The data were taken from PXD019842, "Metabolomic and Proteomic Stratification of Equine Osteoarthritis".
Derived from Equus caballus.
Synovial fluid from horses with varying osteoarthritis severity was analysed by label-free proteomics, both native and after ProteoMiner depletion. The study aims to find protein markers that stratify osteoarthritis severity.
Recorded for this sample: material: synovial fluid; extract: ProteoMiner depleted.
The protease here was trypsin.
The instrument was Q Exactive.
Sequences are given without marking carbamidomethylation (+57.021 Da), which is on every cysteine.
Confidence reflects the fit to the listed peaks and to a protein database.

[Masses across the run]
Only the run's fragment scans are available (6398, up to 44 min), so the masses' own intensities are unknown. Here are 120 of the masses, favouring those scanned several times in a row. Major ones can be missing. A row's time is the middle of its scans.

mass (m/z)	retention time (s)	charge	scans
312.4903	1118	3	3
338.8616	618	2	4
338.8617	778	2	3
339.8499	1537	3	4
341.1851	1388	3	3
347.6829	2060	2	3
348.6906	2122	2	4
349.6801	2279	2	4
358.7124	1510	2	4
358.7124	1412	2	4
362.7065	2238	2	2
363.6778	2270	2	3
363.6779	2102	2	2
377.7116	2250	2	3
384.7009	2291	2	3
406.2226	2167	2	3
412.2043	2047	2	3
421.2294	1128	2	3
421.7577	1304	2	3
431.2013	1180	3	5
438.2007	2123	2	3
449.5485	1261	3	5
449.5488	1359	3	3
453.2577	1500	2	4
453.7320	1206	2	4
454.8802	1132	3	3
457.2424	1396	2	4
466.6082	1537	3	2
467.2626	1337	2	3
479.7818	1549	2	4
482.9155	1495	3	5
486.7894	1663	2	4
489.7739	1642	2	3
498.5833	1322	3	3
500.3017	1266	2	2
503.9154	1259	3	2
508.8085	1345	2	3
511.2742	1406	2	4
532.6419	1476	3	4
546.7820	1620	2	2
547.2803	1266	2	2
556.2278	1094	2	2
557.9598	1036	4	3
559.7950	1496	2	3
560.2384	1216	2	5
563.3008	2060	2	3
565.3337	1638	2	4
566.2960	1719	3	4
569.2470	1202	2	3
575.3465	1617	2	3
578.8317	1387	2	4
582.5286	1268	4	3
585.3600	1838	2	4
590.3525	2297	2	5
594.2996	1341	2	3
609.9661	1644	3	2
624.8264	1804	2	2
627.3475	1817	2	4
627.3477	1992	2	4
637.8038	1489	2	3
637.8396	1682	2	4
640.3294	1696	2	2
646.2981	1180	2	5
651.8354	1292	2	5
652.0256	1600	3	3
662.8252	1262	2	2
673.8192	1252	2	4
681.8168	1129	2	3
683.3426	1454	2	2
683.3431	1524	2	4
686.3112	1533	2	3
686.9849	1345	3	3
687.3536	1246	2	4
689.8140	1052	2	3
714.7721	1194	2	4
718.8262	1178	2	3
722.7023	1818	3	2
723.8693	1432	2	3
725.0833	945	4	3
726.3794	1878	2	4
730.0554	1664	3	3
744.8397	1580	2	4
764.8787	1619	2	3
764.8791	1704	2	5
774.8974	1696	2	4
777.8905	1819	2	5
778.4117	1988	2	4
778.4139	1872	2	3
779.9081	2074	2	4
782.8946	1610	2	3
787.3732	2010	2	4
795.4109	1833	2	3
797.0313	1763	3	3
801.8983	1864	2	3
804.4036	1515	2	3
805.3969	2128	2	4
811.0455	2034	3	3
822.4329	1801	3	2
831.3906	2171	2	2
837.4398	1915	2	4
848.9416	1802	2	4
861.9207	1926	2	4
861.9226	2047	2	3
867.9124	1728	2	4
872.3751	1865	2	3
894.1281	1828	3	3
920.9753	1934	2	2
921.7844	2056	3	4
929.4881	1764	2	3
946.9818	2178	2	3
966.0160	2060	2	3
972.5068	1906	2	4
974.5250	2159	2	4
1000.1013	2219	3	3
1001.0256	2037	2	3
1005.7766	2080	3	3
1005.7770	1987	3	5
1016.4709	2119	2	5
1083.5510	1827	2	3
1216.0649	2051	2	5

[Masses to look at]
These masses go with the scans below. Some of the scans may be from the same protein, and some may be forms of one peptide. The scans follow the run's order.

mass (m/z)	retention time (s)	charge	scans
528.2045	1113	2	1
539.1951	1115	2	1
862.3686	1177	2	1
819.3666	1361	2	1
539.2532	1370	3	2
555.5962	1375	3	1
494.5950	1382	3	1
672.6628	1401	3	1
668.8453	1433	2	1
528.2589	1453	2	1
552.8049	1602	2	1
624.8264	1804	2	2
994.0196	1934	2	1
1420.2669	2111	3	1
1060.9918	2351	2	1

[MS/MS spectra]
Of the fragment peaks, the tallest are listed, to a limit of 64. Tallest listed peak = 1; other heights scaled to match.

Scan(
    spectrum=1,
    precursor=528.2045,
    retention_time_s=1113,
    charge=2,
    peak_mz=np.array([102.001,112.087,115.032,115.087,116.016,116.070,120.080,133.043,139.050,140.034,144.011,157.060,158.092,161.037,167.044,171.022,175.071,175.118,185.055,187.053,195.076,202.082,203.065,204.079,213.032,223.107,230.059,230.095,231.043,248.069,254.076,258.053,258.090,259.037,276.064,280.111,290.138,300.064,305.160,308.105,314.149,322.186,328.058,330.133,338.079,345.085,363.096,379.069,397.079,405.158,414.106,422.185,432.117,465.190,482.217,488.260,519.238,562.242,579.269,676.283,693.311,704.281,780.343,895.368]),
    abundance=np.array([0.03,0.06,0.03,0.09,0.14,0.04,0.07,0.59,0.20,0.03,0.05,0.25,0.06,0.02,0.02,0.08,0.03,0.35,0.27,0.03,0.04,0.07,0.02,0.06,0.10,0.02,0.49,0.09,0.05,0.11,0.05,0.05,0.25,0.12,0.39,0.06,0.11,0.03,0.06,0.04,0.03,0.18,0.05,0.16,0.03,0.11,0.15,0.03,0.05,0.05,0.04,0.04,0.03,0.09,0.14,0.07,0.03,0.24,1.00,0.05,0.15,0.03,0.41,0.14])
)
Matched peaks: 112.09 (R-17 immonium); 120.08 (F immonium); 133.04 (a1); 158.09 (y1-17); 175.07 (int. DS-28); 175.12 (y1); 185.06 (int. DS-18); 202.08 (int. SN); 203.07 (int. DS); 230.10 (int. PC-28); 248.07 (a2); 258.05 (b2-18); 258.09 (int. PC); 276.06 (b2); 280.11 (int. CF-28); 290.14 (y4^2+); 305.16 (y2-17); 308.11 (int. CF); 322.19 (y2); 345.09 (b3-18); 363.10 (b3); 405.16 (int. PCF); 465.19 (y3-17); 482.22 (y3); 562.24 (y4-17); 579.27 (y4); 676.28 (y5-17); 693.31 (y5); 780.34 (y6); 895.37 (y7)
Leading candidate: CDSNPCFR [99%]
Source protein: Thrombospondin-4 (THBS4, F7E0P3)

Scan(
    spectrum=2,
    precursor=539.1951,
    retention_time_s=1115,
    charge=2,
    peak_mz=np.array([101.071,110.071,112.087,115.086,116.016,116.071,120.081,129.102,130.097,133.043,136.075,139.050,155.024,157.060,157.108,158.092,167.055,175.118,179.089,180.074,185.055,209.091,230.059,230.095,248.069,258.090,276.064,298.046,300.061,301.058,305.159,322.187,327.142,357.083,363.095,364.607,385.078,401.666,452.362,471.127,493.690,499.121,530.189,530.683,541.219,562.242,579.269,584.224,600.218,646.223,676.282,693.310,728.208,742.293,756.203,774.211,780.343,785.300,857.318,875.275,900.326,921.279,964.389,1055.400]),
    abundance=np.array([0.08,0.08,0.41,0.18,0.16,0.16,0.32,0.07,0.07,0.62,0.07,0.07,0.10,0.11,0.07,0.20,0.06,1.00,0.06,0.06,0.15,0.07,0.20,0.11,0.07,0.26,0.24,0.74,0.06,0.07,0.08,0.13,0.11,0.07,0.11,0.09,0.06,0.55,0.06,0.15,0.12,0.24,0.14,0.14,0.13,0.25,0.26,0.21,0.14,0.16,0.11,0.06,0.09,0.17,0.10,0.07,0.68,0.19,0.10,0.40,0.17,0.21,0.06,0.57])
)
Compared with scan 1, the neutral mass is about 21.98 Da heavier. Recurring here: that scan's y1, y2, y4, y5 and y6. Moved by the same mass: that scan's b2 to 298.05, b3 to 385.08.
Matched peaks: 112.09 (R-17 immonium); 120.08 (F immonium); 133.04 (a1); 157.11 (y1-18); 158.09 (y1-17); 175.12 (y1); 230.10 (int. PC-28); 258.09 (int. PC); 298.05 (b2); 305.16 (y2-17); 322.19 (y2); 357.08 (a3); 385.08 (b3); 471.13 (a4); 499.12 (b4); 530.19 (prec-18^2+); 530.68 (prec-17^2+); 562.24 (y4-17); 579.27 (y4); 676.28 (y5-17); 693.31 (y5); 728.21 (a6); 756.20 (b6); 780.34 (y6); 900.33 (y7-17)
Leading candidate: CDSNPCFR with a sodium ion in place of a proton (+21.982 Da); the site is not settled [90%]
Source protein: Thrombospondin-4 (THBS4, F7E0P3)

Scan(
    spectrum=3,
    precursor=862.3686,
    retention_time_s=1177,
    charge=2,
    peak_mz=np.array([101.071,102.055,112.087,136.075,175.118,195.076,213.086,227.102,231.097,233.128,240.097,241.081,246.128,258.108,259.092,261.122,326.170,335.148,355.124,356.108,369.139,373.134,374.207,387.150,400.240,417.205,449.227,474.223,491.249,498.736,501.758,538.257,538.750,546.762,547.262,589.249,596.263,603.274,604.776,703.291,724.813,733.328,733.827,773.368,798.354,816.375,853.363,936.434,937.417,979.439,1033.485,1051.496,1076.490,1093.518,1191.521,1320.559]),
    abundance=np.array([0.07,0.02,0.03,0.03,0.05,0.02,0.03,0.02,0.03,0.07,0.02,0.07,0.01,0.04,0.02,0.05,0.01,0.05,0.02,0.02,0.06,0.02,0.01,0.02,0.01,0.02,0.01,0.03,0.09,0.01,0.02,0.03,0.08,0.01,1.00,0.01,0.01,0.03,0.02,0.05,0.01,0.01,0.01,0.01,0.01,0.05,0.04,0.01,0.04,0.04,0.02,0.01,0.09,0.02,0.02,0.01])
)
Matched peaks: 101.07 (Q immonium); 102.06 (a1); 112.09 (R-17 immonium); 136.08 (Y immonium); 175.12 (y1); 213.09 (int. DP); 231.10 (a2); 233.13 (int. PY-28); 240.10 (int. EQ-18); 241.08 (b2-18); 258.11 (int. EQ); 259.09 (b2); 261.12 (int. PY); 335.15 (y2); 355.12 (int. QED-18); 369.14 (b3-18); 373.13 (int. QED); 374.21 (int. PYL); 387.15 (b3); 417.21 (y6^2+); 474.22 (y3-17); 491.25 (y3); 498.74 (y7^2+); 538.26 (y8-18^2+); 538.75 (y8-17^2+); 547.26 (y8^2+); 589.25 (y4-17); 596.26 (y9-17^2+); 603.27 (int. PYLND); 604.78 (y9^2+); 703.29 (y5-17); 724.81 (y11-17^2+); 733.33 (y11^2+); 733.83 (y11^2+ M+1); 816.38 (y6-17); 853.36 (prec-18^2+); 979.44 (y7-17); 1076.49 (y8-17); 1093.52 (y8); 1191.52 (y9-17); 1320.56 (y10-17)
Leading candidate: EEQEDPYLNDRCR [99%]
Source protein: Fibulin-1 (FBLN1, A0A3Q2GXX5)

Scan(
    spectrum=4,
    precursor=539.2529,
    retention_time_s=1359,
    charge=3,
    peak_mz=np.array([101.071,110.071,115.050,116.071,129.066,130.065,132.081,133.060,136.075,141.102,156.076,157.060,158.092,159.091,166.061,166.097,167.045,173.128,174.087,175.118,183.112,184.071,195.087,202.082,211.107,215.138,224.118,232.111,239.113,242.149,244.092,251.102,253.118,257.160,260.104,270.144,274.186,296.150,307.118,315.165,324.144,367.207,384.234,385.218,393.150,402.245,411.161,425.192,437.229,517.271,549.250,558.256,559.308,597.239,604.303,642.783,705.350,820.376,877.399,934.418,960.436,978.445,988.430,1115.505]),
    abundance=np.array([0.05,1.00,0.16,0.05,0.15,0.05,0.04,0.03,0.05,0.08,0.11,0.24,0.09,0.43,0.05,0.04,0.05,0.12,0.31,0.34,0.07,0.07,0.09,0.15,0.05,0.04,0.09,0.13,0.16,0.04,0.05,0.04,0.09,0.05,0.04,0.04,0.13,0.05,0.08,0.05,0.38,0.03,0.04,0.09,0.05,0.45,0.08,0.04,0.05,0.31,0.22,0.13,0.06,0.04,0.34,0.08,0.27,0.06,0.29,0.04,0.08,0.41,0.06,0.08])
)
Matched peaks: 101.07 (Q immonium); 110.07 (H immonium); 158.09 (y1-17); 159.09 (W immonium); 174.09 (a2); 175.12 (y1); 184.07 (b2-18); 202.08 (b2); 239.11 (int. HT); 244.09 (int. DQ); 257.16 (y2-17); 274.19 (y2); 296.15 (int. WH-28); 315.17 (b3); 324.14 (int. WH); 384.23 (y3-18); 385.22 (y3-17); 402.25 (y3); 411.16 (int. HTGD); 425.19 (int. WHT); 437.23 (int. LWH); 517.27 (y4); 549.25 (y10-18^2+); 558.26 (y10^2+); 604.30 (y5); 642.78 (y11-17^2+); 705.35 (y6); 820.38 (y7); 877.40 (y8); 960.44 (y9-18); 978.45 (y9); 1115.51 (y10)
Leading candidate: NSLWHTGDTSDQVR [99%]
Source protein: Thrombospondin-4 (THBS4, F7E0P3)

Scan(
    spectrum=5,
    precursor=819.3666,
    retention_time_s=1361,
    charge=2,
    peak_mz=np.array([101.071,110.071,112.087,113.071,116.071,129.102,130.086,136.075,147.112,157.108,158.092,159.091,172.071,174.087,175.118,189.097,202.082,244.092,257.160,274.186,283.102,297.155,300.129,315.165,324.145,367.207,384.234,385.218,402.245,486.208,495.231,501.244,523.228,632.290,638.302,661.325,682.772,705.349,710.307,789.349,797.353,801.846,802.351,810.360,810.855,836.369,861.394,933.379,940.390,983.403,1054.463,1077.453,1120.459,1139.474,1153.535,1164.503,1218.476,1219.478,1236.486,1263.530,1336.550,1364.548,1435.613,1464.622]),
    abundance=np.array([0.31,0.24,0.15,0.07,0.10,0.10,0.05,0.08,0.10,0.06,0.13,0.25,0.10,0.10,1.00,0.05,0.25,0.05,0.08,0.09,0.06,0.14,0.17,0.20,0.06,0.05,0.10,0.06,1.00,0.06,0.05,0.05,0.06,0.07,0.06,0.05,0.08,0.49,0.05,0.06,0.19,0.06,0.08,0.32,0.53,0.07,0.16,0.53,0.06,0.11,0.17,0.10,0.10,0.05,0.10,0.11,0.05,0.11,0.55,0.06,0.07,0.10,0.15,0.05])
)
Against scan 4, the neutral mass is about 21.98 Da heavier. Recurring here: that scan's b2, b3, y1, y2, y3 and y6.
Matched peaks: 101.07 (Q immonium); 110.07 (H immonium); 112.09 (R-17 immonium); 157.11 (y1-18); 158.09 (y1-17); 159.09 (W immonium); 174.09 (a2); 175.12 (y1); 202.08 (b2); 244.09 (int. DQ); 257.16 (y2-17); 274.19 (y2); 297.16 (b3-18); 315.17 (b3); 324.15 (int. WH); 384.23 (y3-18); 385.22 (y3-17); 402.25 (y3); 501.24 (b4); 638.30 (b5); 682.77 (b12^2+); 705.35 (y6); 810.36 (prec-18^2+); 810.86 (prec-17^2+); 933.38 (b8); 983.40 (y9-17); 1120.46 (y10-17); 1218.48 (b11-18); 1236.49 (b11); 1336.55 (a12); 1364.55 (b12)
Leading candidate: NSLWHTGDTSDQVR and a sodium ion in place of a proton (+21.982 Da), position not fixed by the fragments [90%]
Source protein: Thrombospondin-4 (THBS4, F7E0P3)

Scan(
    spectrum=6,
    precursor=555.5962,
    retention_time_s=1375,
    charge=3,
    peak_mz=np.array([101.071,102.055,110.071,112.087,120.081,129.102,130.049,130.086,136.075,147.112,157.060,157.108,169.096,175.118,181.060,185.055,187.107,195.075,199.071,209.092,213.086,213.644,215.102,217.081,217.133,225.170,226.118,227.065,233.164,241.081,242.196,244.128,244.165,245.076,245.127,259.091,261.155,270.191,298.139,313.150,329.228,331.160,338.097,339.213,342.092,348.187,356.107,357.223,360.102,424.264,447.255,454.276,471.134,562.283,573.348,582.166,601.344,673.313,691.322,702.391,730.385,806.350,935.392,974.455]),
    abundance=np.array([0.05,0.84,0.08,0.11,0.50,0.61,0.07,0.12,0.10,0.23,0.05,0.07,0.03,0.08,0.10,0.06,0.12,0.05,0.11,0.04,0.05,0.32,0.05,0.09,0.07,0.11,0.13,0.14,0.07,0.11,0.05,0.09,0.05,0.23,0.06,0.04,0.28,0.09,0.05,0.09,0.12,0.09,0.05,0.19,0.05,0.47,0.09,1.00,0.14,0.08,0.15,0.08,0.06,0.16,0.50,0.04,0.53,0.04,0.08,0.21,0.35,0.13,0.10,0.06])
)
Matched peaks: 102.06 (E immonium); 112.09 (R-17 immonium); 120.08 (F immonium); 129.10 (y1-18); 130.09 (y1-17); 147.11 (y1); 169.10 (int. VS-18); 187.11 (int. VS); 215.10 (int. DV); 217.08 (int. ED-28); 217.13 (int. PF-28); 227.07 (int. ED-18); 241.08 (int. EE-18); 242.20 (a2); 244.13 (y2-17); 245.08 (int. ED); 245.13 (int. PF); 259.09 (int. EE); 261.16 (y2); 270.19 (b2); 329.23 (a3); 331.16 (y3-17); 339.21 (b3-18); 342.09 (int. DED-18); 348.19 (y3); 357.22 (b3); 360.10 (int. DED); 447.26 (y4); 454.28 (b4); 562.28 (y5); 573.35 (a5); 601.34 (b5); 673.31 (y6-18); 691.32 (y6); 702.39 (a6); 730.39 (b6); 806.35 (y7); 935.39 (y8); 974.46 (b8)
Leading candidate: RISPFEEDEDVSNK [99%]
Source protein: Syndecan (SDC4, A0A9L0RVY5)

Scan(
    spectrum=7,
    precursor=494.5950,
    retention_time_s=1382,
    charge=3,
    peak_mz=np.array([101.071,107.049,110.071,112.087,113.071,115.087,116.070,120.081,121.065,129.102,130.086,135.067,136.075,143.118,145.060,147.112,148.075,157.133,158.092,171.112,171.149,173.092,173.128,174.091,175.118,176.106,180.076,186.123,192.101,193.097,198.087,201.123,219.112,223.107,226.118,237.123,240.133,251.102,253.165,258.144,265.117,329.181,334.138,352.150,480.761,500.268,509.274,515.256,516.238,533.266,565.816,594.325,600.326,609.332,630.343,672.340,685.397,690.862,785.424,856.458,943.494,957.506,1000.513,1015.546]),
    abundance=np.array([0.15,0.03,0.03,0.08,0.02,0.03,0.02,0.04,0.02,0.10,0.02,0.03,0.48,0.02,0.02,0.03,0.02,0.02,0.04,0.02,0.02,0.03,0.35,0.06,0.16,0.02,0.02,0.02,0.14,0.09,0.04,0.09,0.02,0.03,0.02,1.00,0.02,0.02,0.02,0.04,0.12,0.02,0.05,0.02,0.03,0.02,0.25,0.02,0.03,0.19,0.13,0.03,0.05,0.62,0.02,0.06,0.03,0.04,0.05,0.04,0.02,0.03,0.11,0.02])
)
Matched peaks: 112.09 (R-17 immonium); 136.08 (Y immonium); 143.12 (int. LG-28); 145.06 (int. GS); 158.09 (y1-17); 171.11 (int. LG); 173.13 (int. SL-28); 175.12 (y1); 201.12 (int. SL); 223.11 (int. YS-28); 237.12 (a2); 240.13 (int. SLG-18); 251.10 (int. YS); 258.14 (int. SLG); 265.12 (b2); 329.18 (int. LGSA); 334.14 (b3-18); 352.15 (b3); 480.76 (y9^2+); 500.27 (y10-18^2+); 509.27 (y10^2+); 515.26 (y5-18); 516.24 (y5-17); 533.27 (y5); 565.82 (y11^2+); 600.33 (y12-18^2+); 609.33 (y12^2+); 672.34 (y6-17); 690.86 (y13^2+); 785.42 (y7-17); 856.46 (y8-17); 943.49 (y9-17); 1000.51 (y10-17)
Leading candidate: TYSLGSALRPSSSR [99%]
Source protein: Vimentin (VIM, F7B5C4)

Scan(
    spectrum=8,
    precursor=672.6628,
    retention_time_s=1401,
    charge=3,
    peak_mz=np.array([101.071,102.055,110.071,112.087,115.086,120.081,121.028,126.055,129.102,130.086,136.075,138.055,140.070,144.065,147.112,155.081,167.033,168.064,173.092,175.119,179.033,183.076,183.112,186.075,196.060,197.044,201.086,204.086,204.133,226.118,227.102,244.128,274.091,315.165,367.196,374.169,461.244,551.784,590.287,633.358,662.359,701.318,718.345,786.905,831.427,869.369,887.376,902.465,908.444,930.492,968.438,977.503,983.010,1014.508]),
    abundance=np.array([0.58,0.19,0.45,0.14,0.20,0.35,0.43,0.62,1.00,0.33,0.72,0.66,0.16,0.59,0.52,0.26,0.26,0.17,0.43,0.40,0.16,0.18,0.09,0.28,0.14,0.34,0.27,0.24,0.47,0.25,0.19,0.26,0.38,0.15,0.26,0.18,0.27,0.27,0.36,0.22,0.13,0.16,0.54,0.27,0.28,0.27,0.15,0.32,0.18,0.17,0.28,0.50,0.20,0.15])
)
Matched peaks: 101.07 (Q immonium); 102.06 (a1); 112.09 (R-17 immonium); 173.09 (a2); 175.12 (y1); 183.08 (b2-18); 201.09 (b2); 244.13 (a3); 461.24 (y4); 590.29 (y5); 701.32 (b7); 718.35 (y6); 786.91 (y14^2+); 831.43 (y7); 869.37 (b9-18); 887.38 (b9); 902.47 (y8); 908.44 (y17^2+); 968.44 (b10-18)
Leading candidate: EAAGDTRDAVQALQEAQSR [99%]
Source protein: C-type lectin domain family 11 member A (CLEC11A, A0A9L0TE40)

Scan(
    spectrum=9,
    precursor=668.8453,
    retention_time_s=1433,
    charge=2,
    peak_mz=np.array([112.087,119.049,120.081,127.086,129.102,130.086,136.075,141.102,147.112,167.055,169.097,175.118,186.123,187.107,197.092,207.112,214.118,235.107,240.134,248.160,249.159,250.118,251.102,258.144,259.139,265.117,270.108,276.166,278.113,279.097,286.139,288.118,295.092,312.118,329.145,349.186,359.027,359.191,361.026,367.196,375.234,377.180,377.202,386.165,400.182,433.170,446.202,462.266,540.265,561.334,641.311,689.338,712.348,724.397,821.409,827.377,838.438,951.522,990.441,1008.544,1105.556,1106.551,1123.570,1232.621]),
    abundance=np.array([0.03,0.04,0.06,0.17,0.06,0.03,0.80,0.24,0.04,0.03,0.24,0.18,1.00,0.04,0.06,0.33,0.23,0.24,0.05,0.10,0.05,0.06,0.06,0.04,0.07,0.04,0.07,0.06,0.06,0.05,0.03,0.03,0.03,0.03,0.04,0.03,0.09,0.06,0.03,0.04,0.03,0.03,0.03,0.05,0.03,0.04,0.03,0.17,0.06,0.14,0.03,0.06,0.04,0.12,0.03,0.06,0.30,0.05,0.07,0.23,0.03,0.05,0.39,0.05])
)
Matched peaks: 112.09 (R-17 immonium); 136.08 (Y immonium); 169.10 (int. VS-18); 175.12 (y1); 186.12 (a2); 187.11 (int. VS); 197.09 (b2-17); 214.12 (b2); 250.12 (int. NY-28); 259.14 (y2-17); 276.17 (y2); 278.11 (int. NY); 286.14 (int. DGI); 312.12 (b3-17); 329.15 (b3); 375.23 (y3); 377.18 (int. NYV); 386.17 (b4); 400.18 (int. DGIN); 462.27 (y4); 561.33 (y5); 724.40 (y6); 821.41 (y7-17); 838.44 (y7); 951.52 (y8); 1008.54 (y9); 1105.56 (y10-18); 1106.55 (y10-17); 1123.57 (y10)
Leading candidate: NVDGINYVSVTR [99%]
Source protein: Cathepsin Z (CTSZ, A0A3Q2GZB6)
Likely interfering peptide: YALYDATYETK, 2+, precursor 669.32. Ions: 147.11 (y1); 235.11 (b2); 248.16 (y2); 377.20 (y3); 540.27 (y4); 641.31 (y5); 712.35 (y6); 827.38 (y7); 990.44 (y8)

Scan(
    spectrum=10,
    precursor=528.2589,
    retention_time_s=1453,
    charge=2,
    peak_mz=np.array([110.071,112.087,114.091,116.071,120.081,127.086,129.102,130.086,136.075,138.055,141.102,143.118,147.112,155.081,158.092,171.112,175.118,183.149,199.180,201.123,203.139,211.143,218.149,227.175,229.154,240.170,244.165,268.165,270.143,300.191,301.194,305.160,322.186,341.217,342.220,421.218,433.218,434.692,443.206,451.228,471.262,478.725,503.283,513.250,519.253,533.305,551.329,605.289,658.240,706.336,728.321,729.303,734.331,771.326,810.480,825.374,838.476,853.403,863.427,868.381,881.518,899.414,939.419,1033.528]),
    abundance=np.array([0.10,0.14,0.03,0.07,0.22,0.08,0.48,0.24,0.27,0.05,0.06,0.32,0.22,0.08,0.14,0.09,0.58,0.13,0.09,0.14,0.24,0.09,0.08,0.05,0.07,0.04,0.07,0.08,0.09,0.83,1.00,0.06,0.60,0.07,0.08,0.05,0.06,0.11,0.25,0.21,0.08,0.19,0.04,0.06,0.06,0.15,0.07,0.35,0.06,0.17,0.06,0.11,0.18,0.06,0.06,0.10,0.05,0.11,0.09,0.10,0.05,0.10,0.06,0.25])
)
Matched peaks: 112.09 (R-17 immonium); 120.08 (F immonium); 143.12 (a2); 158.09 (y1-17); 171.11 (b2); 175.12 (y1); 240.17 (a3); 268.17 (b3); 305.16 (y2-17); 322.19 (y2); 433.22 (y3-18); 434.69 (y7-17^2+); 443.21 (y7^2+); 451.23 (y3); 478.73 (y8^2+); 519.25 (prec-18^2+); 605.29 (b6); 658.24 (y5-17); 706.34 (a7); 734.33 (b7); 771.33 (y6-17); 868.38 (y7-17); 939.42 (y8-17)
Leading candidate: VAPLSDEFR, carrying a sodium ion in place of a proton (+21.982 Da) at an undetermined site [90%]
Source protein: Apolipoprotein A-I (APOA1, A0A3Q2KK07)

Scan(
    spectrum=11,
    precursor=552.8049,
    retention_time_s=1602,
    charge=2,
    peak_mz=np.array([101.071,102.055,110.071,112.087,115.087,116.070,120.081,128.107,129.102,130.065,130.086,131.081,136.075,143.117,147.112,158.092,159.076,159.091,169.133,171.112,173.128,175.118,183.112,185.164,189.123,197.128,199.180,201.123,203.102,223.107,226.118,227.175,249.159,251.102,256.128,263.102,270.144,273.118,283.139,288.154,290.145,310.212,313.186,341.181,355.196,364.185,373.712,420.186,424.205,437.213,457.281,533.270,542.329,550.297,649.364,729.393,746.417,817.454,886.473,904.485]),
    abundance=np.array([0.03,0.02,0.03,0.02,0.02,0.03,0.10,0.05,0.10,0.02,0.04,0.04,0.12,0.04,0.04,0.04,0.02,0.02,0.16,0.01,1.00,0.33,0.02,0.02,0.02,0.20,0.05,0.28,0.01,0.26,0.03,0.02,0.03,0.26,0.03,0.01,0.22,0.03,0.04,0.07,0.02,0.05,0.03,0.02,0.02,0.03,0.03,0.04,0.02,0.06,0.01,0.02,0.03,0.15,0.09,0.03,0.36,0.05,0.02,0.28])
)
Matched peaks: 112.09 (R-17 immonium); 120.08 (F immonium); 131.08 (int. SA-28); 158.09 (y1-17); 159.08 (int. SA); 169.13 (int. PV-28); 173.13 (a2); 175.12 (y1); 183.11 (b2-18); 197.13 (int. PV); 201.12 (b2); 256.13 (int. SAP); 263.10 (int. FD); 270.14 (b3-18); 273.12 (y2-17); 288.15 (b3); 290.15 (y2); 310.21 (int. PVI); 341.18 (b4-18); 355.20 (int. SAPV); 373.71 (y6^2+); 420.19 (y3-17); 437.21 (y3); 457.28 (int. PVIF); 533.27 (y4-17); 550.30 (y4); 649.36 (y5); 729.39 (y6-17); 746.42 (y6); 817.45 (y7); 886.47 (y8-18); 904.49 (y8)
Leading candidate: SLSAPVIFDR [99%]
Source protein: Sorting nexin-2 (SNX2, A0A9L0TKA0)

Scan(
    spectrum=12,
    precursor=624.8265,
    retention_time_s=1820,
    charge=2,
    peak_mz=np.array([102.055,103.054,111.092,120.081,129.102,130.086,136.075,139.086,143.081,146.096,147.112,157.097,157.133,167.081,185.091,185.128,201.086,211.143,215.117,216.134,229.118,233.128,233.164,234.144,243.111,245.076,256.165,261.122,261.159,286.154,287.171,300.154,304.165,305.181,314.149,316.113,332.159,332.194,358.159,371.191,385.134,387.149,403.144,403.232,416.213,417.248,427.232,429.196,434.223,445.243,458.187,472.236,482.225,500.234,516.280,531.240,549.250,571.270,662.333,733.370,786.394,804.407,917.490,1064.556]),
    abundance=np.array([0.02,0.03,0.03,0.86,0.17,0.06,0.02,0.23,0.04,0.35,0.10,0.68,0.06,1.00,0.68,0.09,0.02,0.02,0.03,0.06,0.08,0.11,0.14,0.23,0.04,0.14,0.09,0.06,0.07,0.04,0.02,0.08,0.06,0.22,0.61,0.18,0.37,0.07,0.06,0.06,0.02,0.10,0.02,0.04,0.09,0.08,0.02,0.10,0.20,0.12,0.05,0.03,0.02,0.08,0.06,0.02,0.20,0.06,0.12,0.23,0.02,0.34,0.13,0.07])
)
Matched peaks: 129.10 (y1-18); 130.09 (y1-17); 147.11 (y1); 256.17 (int. LAA); 304.17 (a3); 314.15 (b3-18); 332.16 (b3); 427.23 (b4-18); 445.24 (b4); 516.28 (b5); 662.33 (y5); 733.37 (y6); 804.41 (y7); 917.49 (y8)
Leading candidate: SMLLAAQQVCK [99%]
Source protein: Transcription factor AP-2 gamma (TFAP2C, A0A3Q2IAY0)

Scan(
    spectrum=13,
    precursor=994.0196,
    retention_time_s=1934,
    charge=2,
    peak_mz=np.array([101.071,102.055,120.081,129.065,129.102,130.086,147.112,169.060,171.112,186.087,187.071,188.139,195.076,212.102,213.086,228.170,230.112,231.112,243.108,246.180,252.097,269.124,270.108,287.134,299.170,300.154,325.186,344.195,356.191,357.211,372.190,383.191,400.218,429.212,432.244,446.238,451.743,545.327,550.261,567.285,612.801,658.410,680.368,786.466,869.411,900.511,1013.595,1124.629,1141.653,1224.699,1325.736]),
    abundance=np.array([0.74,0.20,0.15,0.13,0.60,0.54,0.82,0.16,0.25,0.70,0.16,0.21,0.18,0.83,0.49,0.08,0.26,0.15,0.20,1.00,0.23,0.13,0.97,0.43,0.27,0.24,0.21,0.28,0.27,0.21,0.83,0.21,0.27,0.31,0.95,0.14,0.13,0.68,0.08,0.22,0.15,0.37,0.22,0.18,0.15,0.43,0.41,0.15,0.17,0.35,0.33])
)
Matched peaks: none made
Leading candidate: no confident match

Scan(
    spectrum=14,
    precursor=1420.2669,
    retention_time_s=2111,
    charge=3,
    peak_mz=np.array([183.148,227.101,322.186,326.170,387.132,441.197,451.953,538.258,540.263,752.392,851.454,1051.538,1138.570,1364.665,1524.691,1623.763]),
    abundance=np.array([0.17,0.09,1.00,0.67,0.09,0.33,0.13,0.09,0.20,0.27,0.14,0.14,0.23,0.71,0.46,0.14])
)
Matched peaks: 227.10 (int. PE); 322.19 (y2); 326.17 (int. DPL); 387.13 (int. CPE); 441.20 (int. DPLD); 538.26 (y4); 752.39 (y6); 851.45 (y7); 1051.54 (y9); 1138.57 (y10); 1364.67 (y12); 1524.69 (y13); 1623.76 (y14)
Leading candidate: DSDGNGVGDVCEDDFDNDAVVDPLDVCPESAEVTLTDFR [90%]
Source protein: Thrombospondin-3 (THBS3, A0A5F5PWI9)

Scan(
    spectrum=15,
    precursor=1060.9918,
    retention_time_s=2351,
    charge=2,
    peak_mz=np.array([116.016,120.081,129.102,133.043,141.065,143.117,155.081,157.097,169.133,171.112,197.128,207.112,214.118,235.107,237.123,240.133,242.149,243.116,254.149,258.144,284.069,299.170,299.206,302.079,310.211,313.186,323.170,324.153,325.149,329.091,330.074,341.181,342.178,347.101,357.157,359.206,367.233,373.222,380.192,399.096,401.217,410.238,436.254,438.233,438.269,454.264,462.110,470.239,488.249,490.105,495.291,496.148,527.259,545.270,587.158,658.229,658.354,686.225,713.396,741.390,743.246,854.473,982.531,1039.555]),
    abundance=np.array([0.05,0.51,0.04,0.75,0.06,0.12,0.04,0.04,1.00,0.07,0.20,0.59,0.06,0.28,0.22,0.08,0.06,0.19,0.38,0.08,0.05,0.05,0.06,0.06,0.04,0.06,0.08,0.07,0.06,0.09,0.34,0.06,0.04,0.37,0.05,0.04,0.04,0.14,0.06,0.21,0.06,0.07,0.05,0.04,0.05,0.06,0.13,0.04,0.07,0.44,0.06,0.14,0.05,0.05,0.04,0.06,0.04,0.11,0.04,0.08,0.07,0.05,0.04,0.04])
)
Matched peaks: none made
Leading candidate: no peptide assigned

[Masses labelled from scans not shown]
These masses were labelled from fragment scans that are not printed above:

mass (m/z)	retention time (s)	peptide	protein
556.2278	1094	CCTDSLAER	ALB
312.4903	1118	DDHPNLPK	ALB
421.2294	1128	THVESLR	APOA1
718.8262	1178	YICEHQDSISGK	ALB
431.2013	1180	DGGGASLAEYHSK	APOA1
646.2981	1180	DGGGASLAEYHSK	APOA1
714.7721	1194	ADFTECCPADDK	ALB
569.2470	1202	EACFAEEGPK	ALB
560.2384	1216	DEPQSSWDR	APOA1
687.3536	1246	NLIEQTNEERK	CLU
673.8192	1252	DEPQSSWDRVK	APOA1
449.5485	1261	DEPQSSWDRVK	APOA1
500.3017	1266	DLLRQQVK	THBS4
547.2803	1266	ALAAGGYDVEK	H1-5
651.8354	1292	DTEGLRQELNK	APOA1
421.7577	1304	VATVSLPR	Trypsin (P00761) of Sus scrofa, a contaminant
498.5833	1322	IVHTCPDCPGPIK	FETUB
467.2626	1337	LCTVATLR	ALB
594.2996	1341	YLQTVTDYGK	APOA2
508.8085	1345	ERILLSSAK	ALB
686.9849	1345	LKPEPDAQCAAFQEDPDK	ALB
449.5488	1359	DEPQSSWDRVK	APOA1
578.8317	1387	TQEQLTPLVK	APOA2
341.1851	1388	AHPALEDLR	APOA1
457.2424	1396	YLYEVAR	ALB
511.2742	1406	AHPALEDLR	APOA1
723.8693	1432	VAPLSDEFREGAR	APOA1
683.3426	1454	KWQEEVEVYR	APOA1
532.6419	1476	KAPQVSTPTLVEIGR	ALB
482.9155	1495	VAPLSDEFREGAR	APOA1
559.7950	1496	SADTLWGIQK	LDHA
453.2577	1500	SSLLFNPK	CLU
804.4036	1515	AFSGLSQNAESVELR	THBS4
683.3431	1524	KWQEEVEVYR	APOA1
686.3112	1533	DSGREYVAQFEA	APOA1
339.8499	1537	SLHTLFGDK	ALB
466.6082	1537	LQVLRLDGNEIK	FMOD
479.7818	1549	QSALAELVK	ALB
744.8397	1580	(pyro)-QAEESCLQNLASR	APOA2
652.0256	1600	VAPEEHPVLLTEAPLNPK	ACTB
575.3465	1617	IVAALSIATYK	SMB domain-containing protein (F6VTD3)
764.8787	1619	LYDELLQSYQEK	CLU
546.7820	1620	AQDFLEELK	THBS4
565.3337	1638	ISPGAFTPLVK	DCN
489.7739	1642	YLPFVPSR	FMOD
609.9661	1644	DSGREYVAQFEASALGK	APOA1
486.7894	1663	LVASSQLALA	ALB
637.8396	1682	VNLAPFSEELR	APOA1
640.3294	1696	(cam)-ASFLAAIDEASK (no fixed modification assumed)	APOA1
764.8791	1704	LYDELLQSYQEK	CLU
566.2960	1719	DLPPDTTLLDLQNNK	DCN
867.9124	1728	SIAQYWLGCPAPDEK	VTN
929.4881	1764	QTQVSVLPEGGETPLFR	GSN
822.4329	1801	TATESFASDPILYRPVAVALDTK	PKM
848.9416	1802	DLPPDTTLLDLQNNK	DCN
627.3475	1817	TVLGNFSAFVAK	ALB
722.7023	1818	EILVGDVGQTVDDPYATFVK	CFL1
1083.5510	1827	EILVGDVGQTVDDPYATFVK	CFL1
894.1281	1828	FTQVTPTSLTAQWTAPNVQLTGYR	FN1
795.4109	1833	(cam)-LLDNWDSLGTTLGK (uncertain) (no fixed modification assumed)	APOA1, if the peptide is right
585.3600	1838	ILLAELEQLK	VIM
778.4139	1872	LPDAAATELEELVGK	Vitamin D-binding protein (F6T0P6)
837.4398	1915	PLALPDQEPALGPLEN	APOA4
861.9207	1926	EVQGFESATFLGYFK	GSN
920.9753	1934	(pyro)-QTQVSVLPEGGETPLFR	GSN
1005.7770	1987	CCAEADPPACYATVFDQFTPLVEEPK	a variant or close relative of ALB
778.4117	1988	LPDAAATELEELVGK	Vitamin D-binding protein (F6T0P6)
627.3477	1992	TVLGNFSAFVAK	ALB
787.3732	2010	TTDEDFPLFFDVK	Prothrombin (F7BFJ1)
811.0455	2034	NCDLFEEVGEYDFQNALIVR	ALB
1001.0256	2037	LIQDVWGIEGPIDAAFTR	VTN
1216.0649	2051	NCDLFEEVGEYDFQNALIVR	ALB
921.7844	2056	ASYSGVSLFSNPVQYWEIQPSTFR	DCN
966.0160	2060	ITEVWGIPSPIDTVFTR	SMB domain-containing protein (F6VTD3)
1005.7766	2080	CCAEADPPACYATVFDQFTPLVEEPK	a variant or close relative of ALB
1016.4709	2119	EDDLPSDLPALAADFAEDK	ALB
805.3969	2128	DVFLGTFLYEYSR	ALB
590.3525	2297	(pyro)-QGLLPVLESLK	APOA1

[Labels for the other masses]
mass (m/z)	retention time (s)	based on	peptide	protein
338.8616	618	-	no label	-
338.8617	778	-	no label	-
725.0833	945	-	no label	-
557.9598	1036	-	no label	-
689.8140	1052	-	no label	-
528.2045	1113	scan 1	CDSNPCFR	THBS4
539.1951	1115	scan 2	CDSNPCFR with a sodium ion in place of a proton (+21.982 Da); the site is not settled	THBS4
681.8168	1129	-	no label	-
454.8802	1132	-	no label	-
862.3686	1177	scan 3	EEQEDPYLNDRCR	FBLN1
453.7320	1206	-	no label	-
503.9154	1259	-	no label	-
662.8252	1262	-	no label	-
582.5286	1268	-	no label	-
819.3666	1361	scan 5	NSLWHTGDTSDQVR with a sodium ion in place of a proton (+21.982 Da) (unlocalised)	THBS4
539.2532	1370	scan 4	NSLWHTGDTSDQVR	THBS4
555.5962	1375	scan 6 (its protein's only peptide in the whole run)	RISPFEEDEDVSNK	SDC4 (rests on one peptide)
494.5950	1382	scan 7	TYSLGSALRPSSSR	VIM
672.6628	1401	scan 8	EAAGDTRDAVQALQEAQSR	CLEC11A
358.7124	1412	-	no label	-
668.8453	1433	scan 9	NVDGINYVSVTR	CTSZ
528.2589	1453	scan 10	VAPLSDEFR and a sodium ion in place of a proton (+21.982 Da), position not fixed by the fragments	APOA1
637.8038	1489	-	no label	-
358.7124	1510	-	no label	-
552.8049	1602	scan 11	SLSAPVIFDR	SNX2
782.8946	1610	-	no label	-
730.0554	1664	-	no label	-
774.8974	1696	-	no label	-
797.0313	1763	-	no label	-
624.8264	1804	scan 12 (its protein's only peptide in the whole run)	SMLLAAQQVCK	TFAP2C (rests on one peptide)
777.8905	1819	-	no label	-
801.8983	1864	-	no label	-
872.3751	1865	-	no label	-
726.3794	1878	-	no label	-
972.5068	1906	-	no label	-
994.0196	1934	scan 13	no label	-
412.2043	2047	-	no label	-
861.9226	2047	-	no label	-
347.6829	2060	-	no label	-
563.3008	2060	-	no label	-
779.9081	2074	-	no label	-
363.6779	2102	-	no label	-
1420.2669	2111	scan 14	DSDGNGVGDVCEDDFDNDAVVDPLDVCPESAEVTLTDFR	THBS3
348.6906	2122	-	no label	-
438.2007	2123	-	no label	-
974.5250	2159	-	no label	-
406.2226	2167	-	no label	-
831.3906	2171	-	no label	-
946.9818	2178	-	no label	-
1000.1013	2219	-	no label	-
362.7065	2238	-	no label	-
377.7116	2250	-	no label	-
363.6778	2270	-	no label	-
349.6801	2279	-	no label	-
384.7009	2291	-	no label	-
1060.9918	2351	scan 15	no label	-

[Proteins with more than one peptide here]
- Scans 1, 2, 4 and 5: 2 peptides of Thrombospondin-4 (THBS4, F7E0P3). These scans cover residues 290-297 and 851-864 of its 961 residues.